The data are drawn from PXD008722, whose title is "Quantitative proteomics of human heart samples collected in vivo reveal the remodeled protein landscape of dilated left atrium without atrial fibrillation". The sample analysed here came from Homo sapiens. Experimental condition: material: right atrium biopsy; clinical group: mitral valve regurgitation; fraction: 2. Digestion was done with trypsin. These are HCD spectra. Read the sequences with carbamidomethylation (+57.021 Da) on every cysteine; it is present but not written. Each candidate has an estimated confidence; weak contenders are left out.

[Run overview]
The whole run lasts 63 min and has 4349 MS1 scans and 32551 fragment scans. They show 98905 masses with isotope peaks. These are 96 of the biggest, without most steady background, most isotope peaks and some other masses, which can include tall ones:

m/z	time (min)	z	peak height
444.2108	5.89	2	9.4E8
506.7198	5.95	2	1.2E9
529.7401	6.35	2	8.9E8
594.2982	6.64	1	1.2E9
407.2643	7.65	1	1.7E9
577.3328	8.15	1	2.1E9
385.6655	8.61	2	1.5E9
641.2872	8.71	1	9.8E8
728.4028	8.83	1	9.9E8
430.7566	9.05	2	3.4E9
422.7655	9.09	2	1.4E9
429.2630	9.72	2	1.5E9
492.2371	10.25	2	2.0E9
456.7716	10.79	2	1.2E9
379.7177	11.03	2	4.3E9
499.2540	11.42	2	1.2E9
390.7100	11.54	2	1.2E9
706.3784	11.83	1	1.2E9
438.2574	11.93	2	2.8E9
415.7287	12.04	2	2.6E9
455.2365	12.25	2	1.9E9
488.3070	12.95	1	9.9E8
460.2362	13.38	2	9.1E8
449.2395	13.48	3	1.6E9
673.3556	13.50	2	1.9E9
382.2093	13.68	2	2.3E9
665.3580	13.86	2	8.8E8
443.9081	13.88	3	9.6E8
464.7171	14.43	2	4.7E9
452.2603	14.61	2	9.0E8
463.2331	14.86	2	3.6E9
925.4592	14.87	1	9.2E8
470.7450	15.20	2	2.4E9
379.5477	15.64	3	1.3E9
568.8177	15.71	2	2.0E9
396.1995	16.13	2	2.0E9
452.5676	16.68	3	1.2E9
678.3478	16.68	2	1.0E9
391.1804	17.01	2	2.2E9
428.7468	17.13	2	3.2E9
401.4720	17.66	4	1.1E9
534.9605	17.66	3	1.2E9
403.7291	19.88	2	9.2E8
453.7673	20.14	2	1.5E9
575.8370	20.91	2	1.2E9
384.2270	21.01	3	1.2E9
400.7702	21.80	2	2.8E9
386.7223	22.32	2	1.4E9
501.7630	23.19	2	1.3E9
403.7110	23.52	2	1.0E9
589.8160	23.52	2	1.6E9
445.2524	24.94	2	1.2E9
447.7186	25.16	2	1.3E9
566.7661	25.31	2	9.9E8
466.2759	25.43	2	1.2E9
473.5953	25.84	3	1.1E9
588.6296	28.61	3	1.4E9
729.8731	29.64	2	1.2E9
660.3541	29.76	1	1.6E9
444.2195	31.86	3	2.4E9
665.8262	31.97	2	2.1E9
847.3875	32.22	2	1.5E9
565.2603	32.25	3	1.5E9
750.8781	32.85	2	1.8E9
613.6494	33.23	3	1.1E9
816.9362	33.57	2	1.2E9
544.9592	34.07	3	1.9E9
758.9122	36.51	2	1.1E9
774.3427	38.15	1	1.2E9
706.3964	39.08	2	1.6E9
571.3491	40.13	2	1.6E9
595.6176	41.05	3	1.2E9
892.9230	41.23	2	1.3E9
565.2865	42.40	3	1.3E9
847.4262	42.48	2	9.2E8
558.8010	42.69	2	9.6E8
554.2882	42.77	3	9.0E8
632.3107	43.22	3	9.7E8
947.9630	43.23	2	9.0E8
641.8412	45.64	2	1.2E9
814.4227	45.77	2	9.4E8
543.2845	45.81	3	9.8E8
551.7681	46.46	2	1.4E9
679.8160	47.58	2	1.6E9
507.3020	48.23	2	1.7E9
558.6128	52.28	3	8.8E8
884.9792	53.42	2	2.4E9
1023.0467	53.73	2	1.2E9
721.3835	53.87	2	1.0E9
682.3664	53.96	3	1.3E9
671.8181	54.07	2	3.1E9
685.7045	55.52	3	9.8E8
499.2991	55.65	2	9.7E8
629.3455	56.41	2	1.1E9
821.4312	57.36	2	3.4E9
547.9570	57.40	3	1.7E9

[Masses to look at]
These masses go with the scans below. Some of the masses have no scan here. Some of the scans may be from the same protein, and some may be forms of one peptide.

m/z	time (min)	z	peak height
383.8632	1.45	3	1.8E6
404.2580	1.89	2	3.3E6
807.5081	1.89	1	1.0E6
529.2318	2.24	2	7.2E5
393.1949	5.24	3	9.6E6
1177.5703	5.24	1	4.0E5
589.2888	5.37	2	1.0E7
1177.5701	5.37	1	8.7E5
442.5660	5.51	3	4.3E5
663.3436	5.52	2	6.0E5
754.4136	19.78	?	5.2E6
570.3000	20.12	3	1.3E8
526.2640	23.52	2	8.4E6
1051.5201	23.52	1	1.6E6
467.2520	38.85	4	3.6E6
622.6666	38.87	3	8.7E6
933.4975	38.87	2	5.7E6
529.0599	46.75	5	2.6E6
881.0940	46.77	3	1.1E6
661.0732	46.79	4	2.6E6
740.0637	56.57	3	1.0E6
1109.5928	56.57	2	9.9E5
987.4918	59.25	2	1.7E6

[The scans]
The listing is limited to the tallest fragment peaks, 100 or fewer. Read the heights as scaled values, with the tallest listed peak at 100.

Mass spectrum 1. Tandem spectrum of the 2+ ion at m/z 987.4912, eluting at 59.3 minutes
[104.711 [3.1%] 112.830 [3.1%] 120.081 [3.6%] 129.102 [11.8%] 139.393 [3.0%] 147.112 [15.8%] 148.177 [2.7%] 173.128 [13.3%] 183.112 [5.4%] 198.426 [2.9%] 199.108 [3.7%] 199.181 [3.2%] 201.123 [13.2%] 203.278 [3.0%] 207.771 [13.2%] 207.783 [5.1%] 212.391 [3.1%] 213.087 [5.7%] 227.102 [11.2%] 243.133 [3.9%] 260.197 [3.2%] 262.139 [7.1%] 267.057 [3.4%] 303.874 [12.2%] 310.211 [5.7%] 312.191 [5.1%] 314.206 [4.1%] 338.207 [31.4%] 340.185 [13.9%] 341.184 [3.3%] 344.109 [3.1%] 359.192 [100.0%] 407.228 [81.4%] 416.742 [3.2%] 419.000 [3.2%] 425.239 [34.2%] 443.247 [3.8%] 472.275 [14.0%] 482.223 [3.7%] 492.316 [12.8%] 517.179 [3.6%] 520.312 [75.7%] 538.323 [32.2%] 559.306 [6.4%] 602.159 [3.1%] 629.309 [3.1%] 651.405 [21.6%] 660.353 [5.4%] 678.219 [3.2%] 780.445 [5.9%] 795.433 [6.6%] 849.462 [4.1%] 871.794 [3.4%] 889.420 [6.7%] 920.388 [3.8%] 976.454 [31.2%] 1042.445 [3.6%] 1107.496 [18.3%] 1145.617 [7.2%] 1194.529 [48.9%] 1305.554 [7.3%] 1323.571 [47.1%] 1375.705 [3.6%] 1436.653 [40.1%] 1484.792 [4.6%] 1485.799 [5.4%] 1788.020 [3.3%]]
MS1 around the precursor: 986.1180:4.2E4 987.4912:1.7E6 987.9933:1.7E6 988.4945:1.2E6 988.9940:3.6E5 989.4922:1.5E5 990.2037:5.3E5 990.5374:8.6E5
Annotated peaks: 129.10 (y1-18) | 147.11 (y1) | 173.13 (IS-28 internal) | 183.11 (IS-18 internal) | 201.12 (IS internal) | 213.09 (PD internal) | 243.13 (LE internal) | 262.14 (y2) | 310.21 (a3) | 314.21 (IIS internal) | 338.21 (b3) | 341.18 (y3-18) | 359.19 (y3) | 407.23 (b4-18) | 425.24 (b4) | 443.25 (SILE internal) | 472.28 (y4) | 520.31 (b5-18) | 538.32 (b5) | 559.31 (y5) | 651.41 (b6) | 660.35 (y6) | 780.45 (b7) | 849.46 (b8-18) | 889.42 (y8) | 976.45 (y9) | 1107.50 (y10) | 1194.53 (y11) | 1305.55 (y12-18) | 1323.57 (y12) | 1436.65 (y13)
Proposed peptides: {"(-17.03)-QIISILESMSNDTSLPDK": 0.99}
Source protein: Mitogen-activated protein kinase kinase kinase 20 (MAP3K20, Q9NYL2)

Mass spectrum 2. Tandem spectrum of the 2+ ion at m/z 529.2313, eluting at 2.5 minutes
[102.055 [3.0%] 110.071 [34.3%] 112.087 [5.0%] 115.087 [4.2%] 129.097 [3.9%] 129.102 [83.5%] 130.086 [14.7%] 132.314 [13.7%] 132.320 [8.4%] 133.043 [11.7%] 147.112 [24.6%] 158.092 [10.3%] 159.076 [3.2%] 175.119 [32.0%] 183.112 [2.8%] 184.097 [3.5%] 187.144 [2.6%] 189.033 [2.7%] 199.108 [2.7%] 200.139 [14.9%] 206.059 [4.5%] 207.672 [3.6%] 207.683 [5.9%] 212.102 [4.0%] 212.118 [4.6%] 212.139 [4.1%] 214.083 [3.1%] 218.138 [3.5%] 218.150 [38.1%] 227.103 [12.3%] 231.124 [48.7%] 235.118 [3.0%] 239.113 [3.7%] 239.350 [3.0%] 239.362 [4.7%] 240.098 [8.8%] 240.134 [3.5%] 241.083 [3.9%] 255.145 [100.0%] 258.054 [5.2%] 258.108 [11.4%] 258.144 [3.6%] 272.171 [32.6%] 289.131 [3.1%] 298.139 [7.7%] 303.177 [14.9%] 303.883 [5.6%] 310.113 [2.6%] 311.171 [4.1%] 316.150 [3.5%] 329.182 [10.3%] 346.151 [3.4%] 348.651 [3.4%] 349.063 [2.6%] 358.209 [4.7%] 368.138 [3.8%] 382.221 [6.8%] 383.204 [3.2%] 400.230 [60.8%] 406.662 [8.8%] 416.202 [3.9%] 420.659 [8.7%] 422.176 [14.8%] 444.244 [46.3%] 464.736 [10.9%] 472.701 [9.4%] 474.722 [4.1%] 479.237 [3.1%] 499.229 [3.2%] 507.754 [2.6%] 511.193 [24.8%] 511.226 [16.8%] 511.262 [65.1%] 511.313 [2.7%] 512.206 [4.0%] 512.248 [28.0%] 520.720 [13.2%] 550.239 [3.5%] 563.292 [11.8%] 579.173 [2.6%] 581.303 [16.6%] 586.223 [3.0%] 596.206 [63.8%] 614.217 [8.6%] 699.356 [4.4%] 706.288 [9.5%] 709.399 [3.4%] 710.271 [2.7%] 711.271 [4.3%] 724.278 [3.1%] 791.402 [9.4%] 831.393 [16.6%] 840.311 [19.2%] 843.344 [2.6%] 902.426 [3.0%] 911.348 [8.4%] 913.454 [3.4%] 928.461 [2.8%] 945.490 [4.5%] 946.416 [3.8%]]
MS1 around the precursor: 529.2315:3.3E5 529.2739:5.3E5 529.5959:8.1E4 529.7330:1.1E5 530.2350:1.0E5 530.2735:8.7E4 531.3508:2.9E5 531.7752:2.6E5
Annotated peaks: 102.06 (immonium E) | 110.07 (immonium H) | 129.10 (y1-18) | 130.09 (y1-17) | 133.04 (immonium C(cam)) | 147.11 (y1) | 189.03 (b1) | 200.14 (y2-18) | 218.15 (y2) | 298.14 (PEA internal) | 329.18 (y3-18) | 349.06 (b2) | 420.66 (b6^2) | 444.24 (y4) | 520.72 (parent-17^2) | 563.29 (y5-18) | 581.30 (y5) | 586.22 (a4) | 596.21 (b4-18) | 614.22 (b4) | 709.40 (y6) | 711.27 (b5) | 840.31 (b6) | 911.35 (b7)
Proposed peptides: {"(+27.99)-CCKHPEAK": 0.90}
Source protein: Albumin (ALB, P02768)

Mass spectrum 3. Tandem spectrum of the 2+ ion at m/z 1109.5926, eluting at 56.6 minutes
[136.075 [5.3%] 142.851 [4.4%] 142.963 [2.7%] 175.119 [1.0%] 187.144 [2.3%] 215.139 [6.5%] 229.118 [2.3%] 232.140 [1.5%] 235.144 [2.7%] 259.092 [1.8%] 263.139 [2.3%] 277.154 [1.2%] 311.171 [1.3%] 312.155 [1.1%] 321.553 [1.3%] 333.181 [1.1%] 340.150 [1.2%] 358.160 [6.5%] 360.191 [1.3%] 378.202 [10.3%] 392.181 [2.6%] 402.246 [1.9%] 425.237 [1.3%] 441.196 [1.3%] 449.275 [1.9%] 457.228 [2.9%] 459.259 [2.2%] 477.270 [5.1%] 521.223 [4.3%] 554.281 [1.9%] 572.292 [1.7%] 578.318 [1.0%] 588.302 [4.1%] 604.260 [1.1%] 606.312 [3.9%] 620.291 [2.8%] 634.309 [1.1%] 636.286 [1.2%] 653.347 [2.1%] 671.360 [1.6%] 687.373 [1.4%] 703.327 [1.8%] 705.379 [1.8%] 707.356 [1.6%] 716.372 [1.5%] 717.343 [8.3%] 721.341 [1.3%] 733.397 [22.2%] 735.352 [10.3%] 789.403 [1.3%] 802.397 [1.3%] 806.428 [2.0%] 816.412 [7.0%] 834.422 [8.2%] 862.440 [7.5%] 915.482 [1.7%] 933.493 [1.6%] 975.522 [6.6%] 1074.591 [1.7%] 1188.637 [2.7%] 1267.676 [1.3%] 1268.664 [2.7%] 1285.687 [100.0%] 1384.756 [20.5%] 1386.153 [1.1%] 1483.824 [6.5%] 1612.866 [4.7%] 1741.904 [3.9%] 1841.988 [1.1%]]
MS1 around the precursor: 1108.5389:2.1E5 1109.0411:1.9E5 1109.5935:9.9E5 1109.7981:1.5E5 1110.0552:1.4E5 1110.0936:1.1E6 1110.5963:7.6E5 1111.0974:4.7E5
Annotated peaks: 136.08 (immonium Y) | 175.12 (y1) | 187.14 (a2) | 215.14 (b2) | 229.12 (VE internal) | 232.14 (y2) | 235.14 (YV-28 internal) | 259.09 (EE internal) | 263.14 (YV internal) | 277.15 (LY internal) | 311.17 (VPN internal) | 340.15 (VEE-18 internal) | 358.16 (VEE internal) | 360.19 (b3-18) | 378.20 (b3) | 392.18 (YVE internal) | 402.25 (y4) | 425.24 (EVVP internal) | 449.28 (a4) | 457.23 (VEEV internal) | 459.26 (b4-18) | 477.27 (b4) | 521.22 (YVEE internal) | 578.32 (a5) | 588.30 (b5-18) | 606.31 (b5) | 707.36 (a6) | 716.37 (y7-17) | 717.34 (b6-18) | 733.40 (y7) | 735.35 (b6) | 806.43 (a7) | 816.41 (b7-18) | 834.42 (b7) | 862.44 (y8) | 915.48 (b8-18) | 933.49 (b8) | 975.52 (y9) | 1074.59 (y10) | 1188.64 (y11) | 1267.68 (y12-18) | 1268.66 (y12-17) | 1285.69 (y12) | 1384.76 (y13) | 1483.82 (y14) | 1612.87 (y15) | 1741.90 (y16)
Proposed peptides: {"TLYVEEVVPNVIEPSFGLGR": 0.99}
Source protein: Glycine--tRNA ligase (GARS1, P41250)

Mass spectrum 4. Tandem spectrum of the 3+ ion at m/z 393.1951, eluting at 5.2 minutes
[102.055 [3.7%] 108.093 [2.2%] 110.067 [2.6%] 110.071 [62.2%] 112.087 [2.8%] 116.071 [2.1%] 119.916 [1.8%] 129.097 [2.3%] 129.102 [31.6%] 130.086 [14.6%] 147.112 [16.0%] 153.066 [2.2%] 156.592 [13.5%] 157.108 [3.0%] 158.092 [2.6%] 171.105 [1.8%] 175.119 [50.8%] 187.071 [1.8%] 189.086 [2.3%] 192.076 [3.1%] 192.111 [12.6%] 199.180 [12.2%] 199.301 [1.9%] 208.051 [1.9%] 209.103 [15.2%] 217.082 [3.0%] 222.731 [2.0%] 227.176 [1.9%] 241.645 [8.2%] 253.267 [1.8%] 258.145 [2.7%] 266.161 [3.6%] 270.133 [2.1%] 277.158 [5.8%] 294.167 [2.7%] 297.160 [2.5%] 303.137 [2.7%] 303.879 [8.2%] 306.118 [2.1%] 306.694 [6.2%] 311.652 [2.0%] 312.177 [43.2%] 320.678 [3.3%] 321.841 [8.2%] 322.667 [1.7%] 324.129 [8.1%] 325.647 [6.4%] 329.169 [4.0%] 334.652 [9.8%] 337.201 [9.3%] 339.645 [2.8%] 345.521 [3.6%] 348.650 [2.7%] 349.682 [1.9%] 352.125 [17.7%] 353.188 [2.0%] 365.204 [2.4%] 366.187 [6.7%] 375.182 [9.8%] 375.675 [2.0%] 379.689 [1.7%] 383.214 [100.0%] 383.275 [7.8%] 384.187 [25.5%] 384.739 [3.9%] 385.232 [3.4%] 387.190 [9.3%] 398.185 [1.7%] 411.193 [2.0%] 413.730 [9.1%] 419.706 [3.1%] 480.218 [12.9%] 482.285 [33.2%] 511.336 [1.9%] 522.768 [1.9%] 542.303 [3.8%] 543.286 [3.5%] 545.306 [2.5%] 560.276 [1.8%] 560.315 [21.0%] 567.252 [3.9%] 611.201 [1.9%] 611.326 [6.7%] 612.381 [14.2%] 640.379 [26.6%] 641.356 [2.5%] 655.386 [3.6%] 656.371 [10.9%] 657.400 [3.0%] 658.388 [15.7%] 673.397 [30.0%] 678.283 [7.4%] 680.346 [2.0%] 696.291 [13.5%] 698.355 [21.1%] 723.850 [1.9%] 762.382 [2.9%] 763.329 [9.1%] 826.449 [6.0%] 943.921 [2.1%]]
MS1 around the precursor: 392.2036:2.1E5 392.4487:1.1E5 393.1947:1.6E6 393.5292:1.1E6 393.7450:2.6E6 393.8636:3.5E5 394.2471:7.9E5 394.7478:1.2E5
Annotated peaks: 102.06 (immonium E) | 110.07 (immonium H) | 112.09 (immonium R-17) | 156.59 (y2^2) | 157.11 (y1-18) | 158.09 (y1-17) | 175.12 (y1) | 187.07 (a2) | 189.09 (SE-28 internal) | 192.11 (y3^2) | 209.10 (AH internal) | 217.08 (SE internal) | 241.65 (y4^2) | 266.16 (HK internal) | 294.17 (y2-18) | 297.16 (y5-18^2) | 312.18 (y2) | 321.84 (y8^3) | 324.13 (a3) | 339.65 (b6-18^2) | 345.52 (y9^3) | 348.65 (b6^2) | 349.68 (y6^2) | 352.13 (b3) | 365.20 (y3-18) | 366.19 (y3-17) | 383.21 (y3) | 387.19 (parent-18^3) | 398.19 (b7^2) | 413.73 (y7^2) | 480.22 (b4) | 482.29 (y4) | 567.25 (b5) | 611.33 (y5) | 678.28 (b6-18) | 680.35 (y6-18) | 696.29 (b6) | 698.36 (y6) | 826.45 (y7)
Proposed peptides: {"(+27.99)-DAHKSEVAHR": 0.90}
Source protein: Albumin (ALB, P02768)

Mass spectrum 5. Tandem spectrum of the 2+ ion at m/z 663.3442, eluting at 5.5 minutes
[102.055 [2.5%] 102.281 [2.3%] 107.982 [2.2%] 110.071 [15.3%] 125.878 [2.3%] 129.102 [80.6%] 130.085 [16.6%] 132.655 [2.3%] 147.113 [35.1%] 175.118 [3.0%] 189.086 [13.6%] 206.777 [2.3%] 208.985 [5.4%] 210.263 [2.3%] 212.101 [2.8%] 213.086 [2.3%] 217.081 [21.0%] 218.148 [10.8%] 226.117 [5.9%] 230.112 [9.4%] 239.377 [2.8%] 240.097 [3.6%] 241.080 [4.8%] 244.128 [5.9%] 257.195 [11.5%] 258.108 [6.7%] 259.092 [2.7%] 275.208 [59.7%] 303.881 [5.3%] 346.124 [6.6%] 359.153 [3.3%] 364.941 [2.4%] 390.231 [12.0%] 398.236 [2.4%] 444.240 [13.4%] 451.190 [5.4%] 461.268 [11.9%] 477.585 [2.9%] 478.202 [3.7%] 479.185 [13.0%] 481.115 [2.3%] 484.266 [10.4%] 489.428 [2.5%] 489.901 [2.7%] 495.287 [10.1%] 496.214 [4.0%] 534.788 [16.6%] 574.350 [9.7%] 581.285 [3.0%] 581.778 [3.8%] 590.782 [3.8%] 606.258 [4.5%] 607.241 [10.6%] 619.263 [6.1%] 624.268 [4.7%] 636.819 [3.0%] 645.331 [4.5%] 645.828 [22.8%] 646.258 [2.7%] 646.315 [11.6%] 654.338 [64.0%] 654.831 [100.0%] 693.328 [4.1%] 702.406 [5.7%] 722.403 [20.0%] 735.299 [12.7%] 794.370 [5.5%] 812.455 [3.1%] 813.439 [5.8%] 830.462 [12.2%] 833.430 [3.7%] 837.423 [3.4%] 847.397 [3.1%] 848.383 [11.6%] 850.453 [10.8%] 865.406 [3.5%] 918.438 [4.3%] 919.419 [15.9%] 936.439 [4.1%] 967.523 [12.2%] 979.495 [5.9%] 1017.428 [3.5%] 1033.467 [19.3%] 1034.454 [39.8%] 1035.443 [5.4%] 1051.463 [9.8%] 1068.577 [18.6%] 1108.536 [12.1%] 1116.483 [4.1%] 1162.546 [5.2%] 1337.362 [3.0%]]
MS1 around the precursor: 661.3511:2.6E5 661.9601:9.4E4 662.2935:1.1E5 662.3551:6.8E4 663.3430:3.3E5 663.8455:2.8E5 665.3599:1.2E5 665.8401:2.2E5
Annotated peaks: 102.06 (immonium E) | 110.07 (immonium H) | 129.10 (y1-18) | 130.09 (y1-17) | 147.11 (y1) | 230.11 (a2) | 240.10 (b2-18) | 241.08 (b2-17) | 244.13 (DK internal) | 257.20 (y2-18) | 258.11 (b2) | 275.21 (y2) | 359.15 (b3) | 390.23 (y3) | 444.24 (y4-17) | 461.27 (y4) | 478.20 (b4-18) | 479.19 (b4-17) | 484.27 (y8^2) | 496.21 (b4) | 534.79 (y9^2) | 574.35 (y5) | 581.29 (b10-18^2) | 581.78 (b10-17^2) | 606.26 (b5-18) | 607.24 (b5-17) | 624.27 (b5) | 654.34 (parent-18^2) | 654.83 (parent-17^2) | 702.41 (y6) | 735.30 (b6-17) | 812.46 (y7-18) | 813.44 (y7-17) | 830.46 (y7) | 847.40 (b7-18) | 848.38 (b7-17) | 865.41 (b7) | 918.44 (b8-18) | 919.42 (b8-17) | 936.44 (b8) | 967.52 (y8) | 1033.47 (b9-18) | 1034.45 (b9-17) | 1051.46 (b9) | 1068.58 (y9) | 1162.55 (b10-17)
Proposed peptides: {"QETHQQLADKK": 0.99}
Source protein: Small ribosomal subunit protein uS5m (MRPS5, P82675)

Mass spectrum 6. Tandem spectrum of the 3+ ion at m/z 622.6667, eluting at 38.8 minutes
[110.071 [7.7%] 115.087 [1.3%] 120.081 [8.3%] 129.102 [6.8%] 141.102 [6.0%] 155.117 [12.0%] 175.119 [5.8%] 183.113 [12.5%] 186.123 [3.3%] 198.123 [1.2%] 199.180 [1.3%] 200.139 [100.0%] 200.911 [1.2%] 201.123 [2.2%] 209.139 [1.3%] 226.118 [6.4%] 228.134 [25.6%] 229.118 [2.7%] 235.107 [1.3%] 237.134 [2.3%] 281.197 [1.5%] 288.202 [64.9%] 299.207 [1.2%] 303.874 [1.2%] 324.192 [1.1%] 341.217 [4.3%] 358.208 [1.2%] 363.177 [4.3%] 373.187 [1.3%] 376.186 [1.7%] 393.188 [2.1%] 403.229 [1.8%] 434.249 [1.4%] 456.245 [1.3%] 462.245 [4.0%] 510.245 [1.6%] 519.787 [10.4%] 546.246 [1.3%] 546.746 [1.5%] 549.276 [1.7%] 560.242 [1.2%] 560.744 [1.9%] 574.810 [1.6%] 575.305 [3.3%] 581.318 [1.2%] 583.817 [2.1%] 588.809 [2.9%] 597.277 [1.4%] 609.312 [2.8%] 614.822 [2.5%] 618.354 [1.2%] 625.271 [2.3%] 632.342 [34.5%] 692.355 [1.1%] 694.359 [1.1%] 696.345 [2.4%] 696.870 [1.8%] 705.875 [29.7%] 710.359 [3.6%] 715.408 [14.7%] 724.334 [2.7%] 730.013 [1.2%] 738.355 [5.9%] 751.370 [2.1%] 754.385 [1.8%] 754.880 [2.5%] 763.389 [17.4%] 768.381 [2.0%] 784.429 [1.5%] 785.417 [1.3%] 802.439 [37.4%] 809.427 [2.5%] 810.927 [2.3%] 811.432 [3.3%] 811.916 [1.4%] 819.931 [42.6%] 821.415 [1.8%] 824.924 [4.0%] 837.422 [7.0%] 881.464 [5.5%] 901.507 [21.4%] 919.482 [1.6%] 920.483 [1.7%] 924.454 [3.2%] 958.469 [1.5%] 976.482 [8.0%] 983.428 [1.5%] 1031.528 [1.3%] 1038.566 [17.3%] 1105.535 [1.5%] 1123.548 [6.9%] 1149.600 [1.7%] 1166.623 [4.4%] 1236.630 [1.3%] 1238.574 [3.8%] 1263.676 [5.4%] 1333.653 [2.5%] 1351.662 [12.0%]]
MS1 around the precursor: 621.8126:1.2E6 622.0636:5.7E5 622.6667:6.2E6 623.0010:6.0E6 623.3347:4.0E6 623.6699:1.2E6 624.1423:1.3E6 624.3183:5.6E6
Annotated peaks: 110.07 (immonium H) | 120.08 (immonium F) | 175.12 (y1) | 198.12 (PQ-28 internal) | 200.14 (a2) | 201.12 (LD-28 internal) | 209.14 (HV-28 internal) | 226.12 (PQ internal) | 228.13 (b2) | 229.12 (LD internal) | 237.13 (HV internal) | 288.20 (y2) | 324.19 (b3-17) | 341.22 (b3) | 358.21 (y6^2) | 363.18 (PQH internal) | 373.19 (FPQ internal) | 376.19 (LDF internal) | 403.23 (y3) | 456.25 (b4) | 462.25 (PQHV internal) | 510.25 (FPQH internal) | 519.79 (y9^2) | 549.28 (PQHVS internal) | 574.81 (y10-18^2) | 575.31 (y10-17^2) | 583.82 (y10^2) | 618.35 (y5) | 632.34 (y11^2) | 696.87 (y12-18^2) | 705.88 (y12^2) | 715.41 (y6) | 754.39 (y13-18^2) | 754.88 (y13-17^2) | 763.39 (y13^2) | 784.43 (y7-18) | 785.42 (y7-17) | 802.44 (y7) | 810.93 (y14-18^2) | 811.43 (y14-18^2+i) | 819.93 (y14^2) | 901.51 (y8) | 1038.57 (y9) | 1149.60 (y10-17) | 1166.62 (y10) | 1263.68 (y11)
Proposed peptides: {"NILDFPQHVSPSKDIR": 0.99}
Source protein: Thimet oligopeptidase (THOP1, P52888)

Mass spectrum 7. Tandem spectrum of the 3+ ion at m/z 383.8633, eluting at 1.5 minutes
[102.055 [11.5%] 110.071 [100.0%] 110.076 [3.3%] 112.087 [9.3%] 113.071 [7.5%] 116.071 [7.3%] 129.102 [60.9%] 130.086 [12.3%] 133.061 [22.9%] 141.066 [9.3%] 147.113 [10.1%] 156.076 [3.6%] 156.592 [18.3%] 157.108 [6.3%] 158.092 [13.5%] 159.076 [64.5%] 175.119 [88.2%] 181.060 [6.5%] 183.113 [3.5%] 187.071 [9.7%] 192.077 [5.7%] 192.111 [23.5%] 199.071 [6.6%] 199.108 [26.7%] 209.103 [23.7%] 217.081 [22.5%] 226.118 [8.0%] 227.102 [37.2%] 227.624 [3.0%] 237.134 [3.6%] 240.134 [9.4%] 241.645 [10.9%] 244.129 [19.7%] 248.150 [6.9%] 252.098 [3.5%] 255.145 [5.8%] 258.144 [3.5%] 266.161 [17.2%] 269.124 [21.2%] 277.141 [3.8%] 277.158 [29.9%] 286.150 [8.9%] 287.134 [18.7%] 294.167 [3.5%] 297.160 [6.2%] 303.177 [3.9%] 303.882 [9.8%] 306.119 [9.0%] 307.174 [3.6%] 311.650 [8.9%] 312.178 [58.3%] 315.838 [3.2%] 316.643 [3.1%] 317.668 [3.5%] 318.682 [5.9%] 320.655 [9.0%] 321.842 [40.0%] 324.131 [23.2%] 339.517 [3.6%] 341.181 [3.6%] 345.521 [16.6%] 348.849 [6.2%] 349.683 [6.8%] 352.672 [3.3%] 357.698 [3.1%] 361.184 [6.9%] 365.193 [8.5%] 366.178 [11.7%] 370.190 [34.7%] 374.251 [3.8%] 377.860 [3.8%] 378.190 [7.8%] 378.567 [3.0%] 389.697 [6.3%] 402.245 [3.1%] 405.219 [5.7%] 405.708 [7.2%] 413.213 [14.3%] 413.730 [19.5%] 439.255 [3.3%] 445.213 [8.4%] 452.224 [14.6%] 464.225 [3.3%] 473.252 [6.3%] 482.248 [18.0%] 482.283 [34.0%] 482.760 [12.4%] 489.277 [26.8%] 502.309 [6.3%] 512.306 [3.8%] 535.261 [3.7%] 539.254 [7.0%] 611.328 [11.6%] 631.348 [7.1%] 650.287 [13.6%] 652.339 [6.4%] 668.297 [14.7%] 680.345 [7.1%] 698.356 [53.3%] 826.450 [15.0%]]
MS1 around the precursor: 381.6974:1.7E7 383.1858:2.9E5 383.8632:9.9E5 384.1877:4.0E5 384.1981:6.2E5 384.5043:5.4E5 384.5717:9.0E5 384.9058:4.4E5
Compared with scan 4, this peptide measures about 28.00 Da lighter. The peaks in common include scan 4's y4^2, y5, y6, y6^2, y7, y7^2, y8^3 and y9^3. Moved by the same mass: scan 4's b3 to 324.13, b4 to 452.22, b5 to 539.25, b6 to 668.30.
Annotated peaks: 102.06 (immonium E) | 110.07 (immonium H) | 112.09 (immonium R-17) | 156.59 (y2^2) | 157.11 (y1-18) | 158.09 (y1-17) | 159.08 (a2) | 175.12 (y1) | 187.07 (b2) | 192.11 (y3^2) | 199.07 (SE-18 internal) | 209.10 (AH internal) | 217.08 (SE internal) | 241.65 (y4^2) | 266.16 (HK internal) | 294.17 (y2-18) | 297.16 (y5-18^2) | 306.12 (b3-18) | 312.18 (y2) | 321.84 (y8^3) | 324.13 (b3) | 345.52 (y9^3) | 349.68 (y6^2) | 377.86 (parent-18^3) | 378.19 (parent-17^3) | 405.22 (y7-17^2) | 413.73 (y7^2) | 452.22 (b4) | 473.25 (y8-18^2) | 482.28 (y4) | 539.25 (b5) | 611.33 (y5) | 650.29 (b6-18) | 668.30 (b6) | 680.35 (y6-18) | 698.36 (y6) | 826.45 (y7)
Proposed peptides: {"DAHKSEVAHR": 0.99}
Source protein: Albumin (ALB, P02768)

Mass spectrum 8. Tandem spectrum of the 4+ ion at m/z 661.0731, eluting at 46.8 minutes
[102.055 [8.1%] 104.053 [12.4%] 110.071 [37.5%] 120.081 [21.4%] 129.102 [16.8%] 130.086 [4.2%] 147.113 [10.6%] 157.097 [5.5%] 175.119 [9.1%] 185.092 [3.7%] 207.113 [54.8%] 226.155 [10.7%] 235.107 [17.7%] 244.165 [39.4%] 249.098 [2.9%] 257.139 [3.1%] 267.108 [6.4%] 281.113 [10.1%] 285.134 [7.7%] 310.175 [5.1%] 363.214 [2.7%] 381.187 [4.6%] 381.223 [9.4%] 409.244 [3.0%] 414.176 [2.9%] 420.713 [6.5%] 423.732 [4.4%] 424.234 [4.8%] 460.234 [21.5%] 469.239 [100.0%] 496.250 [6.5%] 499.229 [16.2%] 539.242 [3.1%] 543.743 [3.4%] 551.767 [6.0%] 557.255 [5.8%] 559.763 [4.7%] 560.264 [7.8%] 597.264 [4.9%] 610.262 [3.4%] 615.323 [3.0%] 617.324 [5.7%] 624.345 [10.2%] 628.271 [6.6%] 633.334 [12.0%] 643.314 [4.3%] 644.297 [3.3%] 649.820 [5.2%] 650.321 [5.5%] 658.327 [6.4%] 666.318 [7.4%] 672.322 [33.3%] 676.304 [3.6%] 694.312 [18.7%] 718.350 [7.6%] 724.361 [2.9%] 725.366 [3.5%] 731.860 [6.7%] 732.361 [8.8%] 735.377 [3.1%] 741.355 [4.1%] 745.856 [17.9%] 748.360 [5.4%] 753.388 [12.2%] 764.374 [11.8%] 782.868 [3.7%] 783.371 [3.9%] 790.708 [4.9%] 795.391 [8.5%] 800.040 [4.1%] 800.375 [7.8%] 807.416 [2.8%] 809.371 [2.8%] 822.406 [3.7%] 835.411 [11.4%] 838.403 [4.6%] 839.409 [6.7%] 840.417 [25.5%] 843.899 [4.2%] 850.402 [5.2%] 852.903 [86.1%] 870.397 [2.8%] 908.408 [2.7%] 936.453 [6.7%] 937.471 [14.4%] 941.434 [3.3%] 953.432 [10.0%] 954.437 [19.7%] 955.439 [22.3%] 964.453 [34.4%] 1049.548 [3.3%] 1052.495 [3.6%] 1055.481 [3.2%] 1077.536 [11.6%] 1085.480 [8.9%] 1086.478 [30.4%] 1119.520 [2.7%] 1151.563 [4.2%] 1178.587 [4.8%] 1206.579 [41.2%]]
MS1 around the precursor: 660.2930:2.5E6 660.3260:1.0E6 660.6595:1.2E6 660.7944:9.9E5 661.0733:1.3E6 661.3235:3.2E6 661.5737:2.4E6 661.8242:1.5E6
Annotated peaks: 102.06 (immonium E) | 104.05 (immonium M) | 110.07 (immonium H) | 120.08 (b2-17^2) | 129.10 (y1-18) | 130.09 (y1-17) | 147.11 (y1) | 157.10 (PS-28 internal) | 185.09 (PS internal) | 226.16 (y2-18) | 244.17 (y2) | 249.10 (EH-18 internal) | 257.14 (HF-28 internal) | 267.11 (EH internal) | 285.13 (HF internal) | 363.21 (y3-18) | 381.19 (KDH internal) | 381.22 (y3) | 414.18 (EHF internal) | 420.71 (y7^2) | 460.23 (y8-18^2) | 469.24 (y8^2) | 496.25 (y4) | 499.23 (HFVD internal) | 557.26 (PSEKD internal) | 615.32 (b5-18) | 624.35 (y5) | 633.33 (b5) | 649.82 (y11^2) | 650.32 (y11^2+i) | 672.32 (b11^2) | 694.31 (PSEKDH internal) | 718.35 (y12^2) | 735.38 (y6-18) | 745.86 (b12^2) | 753.39 (y6) | 764.37 (b6) | 782.87 (y13^2) | 783.37 (y13^2+i) | 795.39 (b13^2) | 800.04 (b20^3) | 800.38 (b20^3+i) | 807.42 (a7) | 822.41 (y7-18) | 835.41 (b7) | 839.41 (y14^2) | 840.42 (y7) | 843.90 (b14-18^2) | 852.90 (b14^2) | 936.45 (a8) | 937.47 (y8) | 964.45 (b8) | 1049.55 (a9) | 1052.50 (y9) | 1077.54 (b9) | 1151.56 (y10) | 1178.59 (a10) | 1206.58 (b10)
Proposed peptides: {"VREFTMAEIEHFVDPSEKDHPK": 0.99}
Source protein: Glycine--tRNA ligase (GARS1, P41250)

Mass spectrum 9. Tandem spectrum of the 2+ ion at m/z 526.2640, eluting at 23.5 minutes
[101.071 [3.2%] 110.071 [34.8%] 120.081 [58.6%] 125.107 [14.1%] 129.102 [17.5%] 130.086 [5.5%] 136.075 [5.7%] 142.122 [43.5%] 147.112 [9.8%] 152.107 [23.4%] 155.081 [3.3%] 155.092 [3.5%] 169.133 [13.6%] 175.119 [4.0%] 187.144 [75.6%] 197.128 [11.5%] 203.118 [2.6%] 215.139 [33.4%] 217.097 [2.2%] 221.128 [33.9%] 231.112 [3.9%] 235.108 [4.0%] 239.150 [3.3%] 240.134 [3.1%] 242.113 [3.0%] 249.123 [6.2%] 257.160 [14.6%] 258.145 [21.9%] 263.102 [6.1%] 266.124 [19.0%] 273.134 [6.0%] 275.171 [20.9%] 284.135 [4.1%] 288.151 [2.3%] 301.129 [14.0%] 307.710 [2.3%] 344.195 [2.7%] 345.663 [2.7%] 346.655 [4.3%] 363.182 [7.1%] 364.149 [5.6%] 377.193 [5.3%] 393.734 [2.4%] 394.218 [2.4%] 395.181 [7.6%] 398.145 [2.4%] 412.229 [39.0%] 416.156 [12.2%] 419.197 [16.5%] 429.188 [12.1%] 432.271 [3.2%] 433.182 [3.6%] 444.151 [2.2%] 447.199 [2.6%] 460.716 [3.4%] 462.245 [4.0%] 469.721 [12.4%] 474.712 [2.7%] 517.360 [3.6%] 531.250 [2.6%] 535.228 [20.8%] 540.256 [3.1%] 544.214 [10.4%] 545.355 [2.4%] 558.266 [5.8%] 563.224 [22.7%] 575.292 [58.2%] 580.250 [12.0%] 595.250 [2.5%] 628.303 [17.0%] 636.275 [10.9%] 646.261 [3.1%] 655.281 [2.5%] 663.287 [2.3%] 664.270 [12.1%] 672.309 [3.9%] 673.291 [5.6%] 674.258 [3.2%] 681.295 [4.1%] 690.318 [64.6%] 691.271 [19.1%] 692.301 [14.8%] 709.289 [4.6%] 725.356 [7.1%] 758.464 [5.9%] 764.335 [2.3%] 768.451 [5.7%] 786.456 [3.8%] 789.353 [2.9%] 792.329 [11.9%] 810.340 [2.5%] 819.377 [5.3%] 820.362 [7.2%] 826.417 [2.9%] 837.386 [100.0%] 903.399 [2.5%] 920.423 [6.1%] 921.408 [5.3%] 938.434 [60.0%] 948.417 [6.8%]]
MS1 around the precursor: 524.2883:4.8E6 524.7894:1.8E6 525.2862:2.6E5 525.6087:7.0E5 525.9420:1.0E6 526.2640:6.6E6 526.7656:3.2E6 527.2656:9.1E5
Annotated peaks: 101.07 (immonium Q) | 110.07 (immonium H) | 120.08 (immonium F) | 129.10 (y1-18) | 130.09 (y1-17) | 136.08 (immonium Y) | 147.11 (y1) | 187.14 (a2) | 197.13 (b2-18) | 215.14 (b2) | 221.13 (TF-28 internal) | 231.11 (TF-18 internal) | 235.11 (FD-28 internal) | 249.12 (TF internal) | 257.16 (y2-18) | 258.15 (y2-17) | 263.10 (FD internal) | 266.12 (HQ internal) | 273.13 (YH-28 internal) | 275.17 (y2) | 288.15 (y4^2) | 301.13 (YH internal) | 344.20 (b3-18) | 345.66 (y5^2) | 364.15 (TFD internal) | 394.22 (y3-18) | 412.23 (y3) | 416.16 (DYH internal) | 419.20 (y6^2) | 429.19 (YHQ internal) | 460.72 (y7-18^2) | 469.72 (y7^2) | 544.21 (DYHQ internal) | 558.27 (y4-17) | 563.22 (FDYH internal) | 575.29 (y4) | 672.31 (y5-18) | 673.29 (y5-17) | 690.32 (y5) | 819.38 (y6-18) | 820.36 (y6-17) | 837.39 (y6) | 920.42 (y7-18) | 921.41 (y7-17) | 938.43 (y7)
Proposed peptides: {"LTFDYHQK": 0.99}
Source protein: NudC domain-containing protein 3 (NUDCD3, Q8IVD9)

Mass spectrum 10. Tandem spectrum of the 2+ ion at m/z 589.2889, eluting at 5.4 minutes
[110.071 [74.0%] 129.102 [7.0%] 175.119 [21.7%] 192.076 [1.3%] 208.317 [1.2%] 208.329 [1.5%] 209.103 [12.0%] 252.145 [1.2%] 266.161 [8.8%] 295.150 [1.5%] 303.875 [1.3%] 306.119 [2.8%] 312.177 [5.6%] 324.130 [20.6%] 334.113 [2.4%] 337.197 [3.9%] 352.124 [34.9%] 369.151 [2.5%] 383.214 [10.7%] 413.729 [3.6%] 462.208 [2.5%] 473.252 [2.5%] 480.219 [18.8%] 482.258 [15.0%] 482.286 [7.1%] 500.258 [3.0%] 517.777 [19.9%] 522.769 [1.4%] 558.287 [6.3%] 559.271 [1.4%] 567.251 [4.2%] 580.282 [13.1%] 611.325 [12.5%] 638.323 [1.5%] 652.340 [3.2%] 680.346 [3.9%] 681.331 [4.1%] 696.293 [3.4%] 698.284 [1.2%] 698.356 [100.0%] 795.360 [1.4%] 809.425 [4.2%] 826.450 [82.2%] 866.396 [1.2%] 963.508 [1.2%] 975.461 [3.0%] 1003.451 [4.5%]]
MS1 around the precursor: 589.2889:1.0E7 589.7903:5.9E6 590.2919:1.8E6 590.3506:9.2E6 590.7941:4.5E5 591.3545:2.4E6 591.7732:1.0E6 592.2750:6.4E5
Same neutral mass as scan 4, in a different charge state and at about the same time. The peaks in common include that scan's y1, y2, y3, y4, y5, y6, y7 and y7^2.
Annotated peaks: 110.07 (immonium H) | 175.12 (y1) | 209.10 (AH internal) | 266.16 (HK internal) | 295.15 (y2-17) | 312.18 (y2) | 324.13 (a3) | 334.11 (b3-18) | 337.20 (AHK internal) | 352.12 (b3) | 383.21 (y3) | 413.73 (y7^2) | 462.21 (b4-18) | 473.25 (y8-18^2) | 480.22 (b4) | 482.26 (y8^2) | 482.29 (y4) | 517.78 (y9^2) | 567.25 (b5) | 580.28 (parent-18^2) | 611.33 (y5) | 680.35 (y6-18) | 681.33 (y6-17) | 696.29 (b6) | 698.36 (y6) | 795.36 (b7) | 809.43 (y7-17) | 826.45 (y7) | 866.40 (b8) | 963.51 (y8) | 975.46 (a9) | 1003.45 (b9)
Proposed peptides: {"(+27.99)-DAHKSEVAHR": 0.90}
Source protein: Albumin (ALB, P02768)

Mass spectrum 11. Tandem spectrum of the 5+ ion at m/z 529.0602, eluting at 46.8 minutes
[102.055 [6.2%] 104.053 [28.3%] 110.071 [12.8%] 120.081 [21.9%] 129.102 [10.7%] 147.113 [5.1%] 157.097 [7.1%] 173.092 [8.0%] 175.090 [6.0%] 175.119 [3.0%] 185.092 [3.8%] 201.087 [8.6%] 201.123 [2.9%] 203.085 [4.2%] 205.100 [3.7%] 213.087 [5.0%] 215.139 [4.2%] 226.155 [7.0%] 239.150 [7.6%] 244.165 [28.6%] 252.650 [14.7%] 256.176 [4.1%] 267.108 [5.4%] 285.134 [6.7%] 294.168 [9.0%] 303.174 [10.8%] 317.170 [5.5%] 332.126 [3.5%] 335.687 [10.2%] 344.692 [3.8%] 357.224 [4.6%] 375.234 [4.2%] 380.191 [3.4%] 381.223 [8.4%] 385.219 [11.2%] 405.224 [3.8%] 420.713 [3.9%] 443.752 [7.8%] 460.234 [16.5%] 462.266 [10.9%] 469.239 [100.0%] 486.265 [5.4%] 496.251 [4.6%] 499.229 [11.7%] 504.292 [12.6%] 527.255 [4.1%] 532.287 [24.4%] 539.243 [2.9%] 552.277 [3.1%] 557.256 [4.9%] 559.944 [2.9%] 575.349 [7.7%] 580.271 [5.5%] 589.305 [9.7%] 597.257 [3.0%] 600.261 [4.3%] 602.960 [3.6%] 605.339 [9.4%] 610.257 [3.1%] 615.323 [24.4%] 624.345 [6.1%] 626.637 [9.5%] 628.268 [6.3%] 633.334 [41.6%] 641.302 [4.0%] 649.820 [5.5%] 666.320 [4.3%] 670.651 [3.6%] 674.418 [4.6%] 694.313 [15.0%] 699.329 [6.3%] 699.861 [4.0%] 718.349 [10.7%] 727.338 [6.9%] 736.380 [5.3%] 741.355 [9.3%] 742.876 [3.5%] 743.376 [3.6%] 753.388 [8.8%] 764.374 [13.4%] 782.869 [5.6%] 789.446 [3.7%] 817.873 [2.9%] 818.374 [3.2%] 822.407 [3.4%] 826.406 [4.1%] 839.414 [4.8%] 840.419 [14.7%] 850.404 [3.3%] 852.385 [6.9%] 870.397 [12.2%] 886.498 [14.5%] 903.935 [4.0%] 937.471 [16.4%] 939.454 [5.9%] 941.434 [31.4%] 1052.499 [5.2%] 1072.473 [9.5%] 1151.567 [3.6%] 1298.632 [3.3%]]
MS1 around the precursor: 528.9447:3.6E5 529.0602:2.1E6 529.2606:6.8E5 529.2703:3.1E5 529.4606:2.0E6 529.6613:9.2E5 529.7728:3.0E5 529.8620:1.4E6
Same neutral mass as scan 8, in a different charge state and at about the same time. Shared peaks include scan 8's y8, y8^2, y9, y10, y11^2, y12^2, y13^2 and y14^2.
Annotated peaks: 102.06 (immonium E) | 104.05 (immonium M) | 110.07 (immonium H) | 120.08 (b2-17^2) | 129.10 (y1-18) | 147.11 (y1) | 157.10 (PS-28 internal) | 173.09 (AE-28 internal) | 175.09 (MA-28 internal) | 185.09 (PS internal) | 201.09 (AE internal) | 203.09 (MA internal) | 213.09 (DP internal) | 226.16 (y2-18) | 239.15 (b2-17) | 244.17 (y2) | 256.18 (b2) | 267.11 (EH internal) | 285.13 (HF internal) | 317.17 (b5^2) | 332.13 (MAE internal) | 357.22 (a3) | 380.19 (IEH internal) | 381.22 (y3) | 385.22 (b3) | 420.71 (y7^2) | 460.23 (y8-18^2) | 469.24 (y8^2) | 496.25 (y4) | 499.23 (HFVD internal) | 504.29 (a4) | 532.29 (b4) | 557.26 (PSEKD internal) | 559.94 (y14^3) | 602.96 (y15^3) | 605.34 (a5) | 615.32 (b5-18) | 624.35 (y5) | 626.64 (y16^3) | 633.33 (b5) | 641.30 (y11-17^2) | 649.82 (y11^2) | 694.31 (PSEKDH internal) | 718.35 (y12^2) | 736.38 (a6) | 753.39 (y6) | 764.37 (b6) | 782.87 (y13^2) | 822.41 (y7-18) | 839.41 (y14^2) | 840.42 (y7) | 903.94 (y15^2) | 937.47 (y8) | 939.45 (y16^2) | 1052.50 (y9) | 1151.57 (y10) | 1298.63 (y11)
Proposed peptides: {"VREFTMAEIEHFVDPSEKDHPK": 0.99}
Source protein: Glycine--tRNA ligase (GARS1, P41250)

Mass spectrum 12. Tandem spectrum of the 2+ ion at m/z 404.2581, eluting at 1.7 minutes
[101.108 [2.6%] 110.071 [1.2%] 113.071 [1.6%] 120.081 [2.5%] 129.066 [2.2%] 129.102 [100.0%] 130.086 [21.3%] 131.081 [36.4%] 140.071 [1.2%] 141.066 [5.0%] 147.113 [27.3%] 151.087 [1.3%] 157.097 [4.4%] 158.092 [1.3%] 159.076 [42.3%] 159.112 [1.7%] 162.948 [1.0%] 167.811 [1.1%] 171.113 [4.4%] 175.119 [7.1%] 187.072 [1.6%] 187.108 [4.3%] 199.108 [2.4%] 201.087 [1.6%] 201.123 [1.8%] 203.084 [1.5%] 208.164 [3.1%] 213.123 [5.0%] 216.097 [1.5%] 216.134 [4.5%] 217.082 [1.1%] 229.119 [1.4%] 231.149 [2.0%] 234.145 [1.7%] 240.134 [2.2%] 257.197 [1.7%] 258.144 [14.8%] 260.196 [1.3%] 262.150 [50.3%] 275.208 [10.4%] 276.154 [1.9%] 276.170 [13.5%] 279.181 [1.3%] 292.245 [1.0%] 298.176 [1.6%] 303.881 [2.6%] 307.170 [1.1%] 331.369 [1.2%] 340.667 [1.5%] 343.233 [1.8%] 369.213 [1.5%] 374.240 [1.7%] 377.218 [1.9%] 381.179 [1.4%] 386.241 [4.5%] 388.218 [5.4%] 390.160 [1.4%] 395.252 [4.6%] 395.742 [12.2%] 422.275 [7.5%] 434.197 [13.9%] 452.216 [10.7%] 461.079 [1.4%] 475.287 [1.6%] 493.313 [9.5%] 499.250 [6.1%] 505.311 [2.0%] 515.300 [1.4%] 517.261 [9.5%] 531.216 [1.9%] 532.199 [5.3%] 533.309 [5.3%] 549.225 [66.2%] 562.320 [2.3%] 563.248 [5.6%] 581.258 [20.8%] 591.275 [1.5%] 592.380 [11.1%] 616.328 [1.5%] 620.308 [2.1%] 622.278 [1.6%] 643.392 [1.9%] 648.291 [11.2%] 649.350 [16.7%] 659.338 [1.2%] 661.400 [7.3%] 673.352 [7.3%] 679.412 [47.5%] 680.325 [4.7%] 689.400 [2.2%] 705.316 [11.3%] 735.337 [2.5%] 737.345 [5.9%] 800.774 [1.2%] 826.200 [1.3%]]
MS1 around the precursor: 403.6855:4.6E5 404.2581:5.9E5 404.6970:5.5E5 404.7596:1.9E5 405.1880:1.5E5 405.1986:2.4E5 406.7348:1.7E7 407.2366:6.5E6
Annotated peaks: 101.11 (a1) | 120.08 (immonium F) | 129.10 (y1-18) | 130.09 (y1-17) | 147.11 (y1) | 199.11 (b2-17) | 216.13 (b2) | 240.13 (SVA-18 internal) | 257.20 (y2-18) | 258.14 (SVA internal) | 275.21 (y2) | 298.18 (b3-17) | 369.21 (b4-17) | 386.24 (b4) | 395.25 (parent-18^2) | 395.74 (parent-17^2) | 422.28 (y3) | 493.31 (y4) | 505.31 (a5) | 515.30 (b5-18) | 533.31 (b5) | 592.38 (y5) | 643.39 (b6-18) | 661.40 (b6) | 679.41 (y6)
Proposed peptides: {"KSVAFKK": 0.99}
Source protein: Histone H1.0 (H1-0, P07305)

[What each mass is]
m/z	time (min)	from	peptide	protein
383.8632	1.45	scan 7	DAHKSEVAHR	ALB
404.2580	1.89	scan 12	KSVAFKK	H1-0
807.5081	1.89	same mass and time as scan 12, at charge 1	KSVAFKK	H1-0
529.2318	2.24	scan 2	(+27.99)-CCKHPEAK	ALB
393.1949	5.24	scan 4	(+27.99)-DAHKSEVAHR	ALB
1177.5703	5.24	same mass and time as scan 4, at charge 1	(+27.99)-DAHKSEVAHR	ALB
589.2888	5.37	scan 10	(+27.99)-DAHKSEVAHR	ALB
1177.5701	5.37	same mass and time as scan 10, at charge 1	(+27.99)-DAHKSEVAHR	ALB
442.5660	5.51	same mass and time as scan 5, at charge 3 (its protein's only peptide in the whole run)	QETHQQLADKK	MRPS5 (rests on one peptide)
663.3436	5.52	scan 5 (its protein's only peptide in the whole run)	QETHQQLADKK	MRPS5 (rests on one peptide)
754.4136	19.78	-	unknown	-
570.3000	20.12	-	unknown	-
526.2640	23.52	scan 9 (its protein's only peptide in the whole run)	LTFDYHQK	NUDCD3 (rests on one peptide)
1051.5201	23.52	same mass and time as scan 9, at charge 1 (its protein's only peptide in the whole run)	LTFDYHQK	NUDCD3 (rests on one peptide)
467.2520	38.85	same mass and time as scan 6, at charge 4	NILDFPQHVSPSKDIR	THOP1
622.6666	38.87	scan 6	NILDFPQHVSPSKDIR	THOP1
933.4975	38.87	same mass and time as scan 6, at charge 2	NILDFPQHVSPSKDIR	THOP1
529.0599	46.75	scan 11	VREFTMAEIEHFVDPSEKDHPK	GARS1
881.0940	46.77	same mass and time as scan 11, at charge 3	VREFTMAEIEHFVDPSEKDHPK	GARS1
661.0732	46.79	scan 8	VREFTMAEIEHFVDPSEKDHPK	GARS1
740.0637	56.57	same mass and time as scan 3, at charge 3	TLYVEEVVPNVIEPSFGLGR	GARS1
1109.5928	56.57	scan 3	TLYVEEVVPNVIEPSFGLGR	GARS1
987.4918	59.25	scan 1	(-17.03)-QIISILESMSNDTSLPDK	MAP3K20

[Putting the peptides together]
- Scans 2, 4, 7 and 10: 2 peptides of Albumin (ALB, P02768). These scans cover residues 25-34 and 461-468 of its 609 residues.
- Scans 3, 8 and 11: 2 peptides of Glycine--tRNA ligase (GARS1, P41250). These scans cover residues 343-364 and 564-583 of its 739 residues.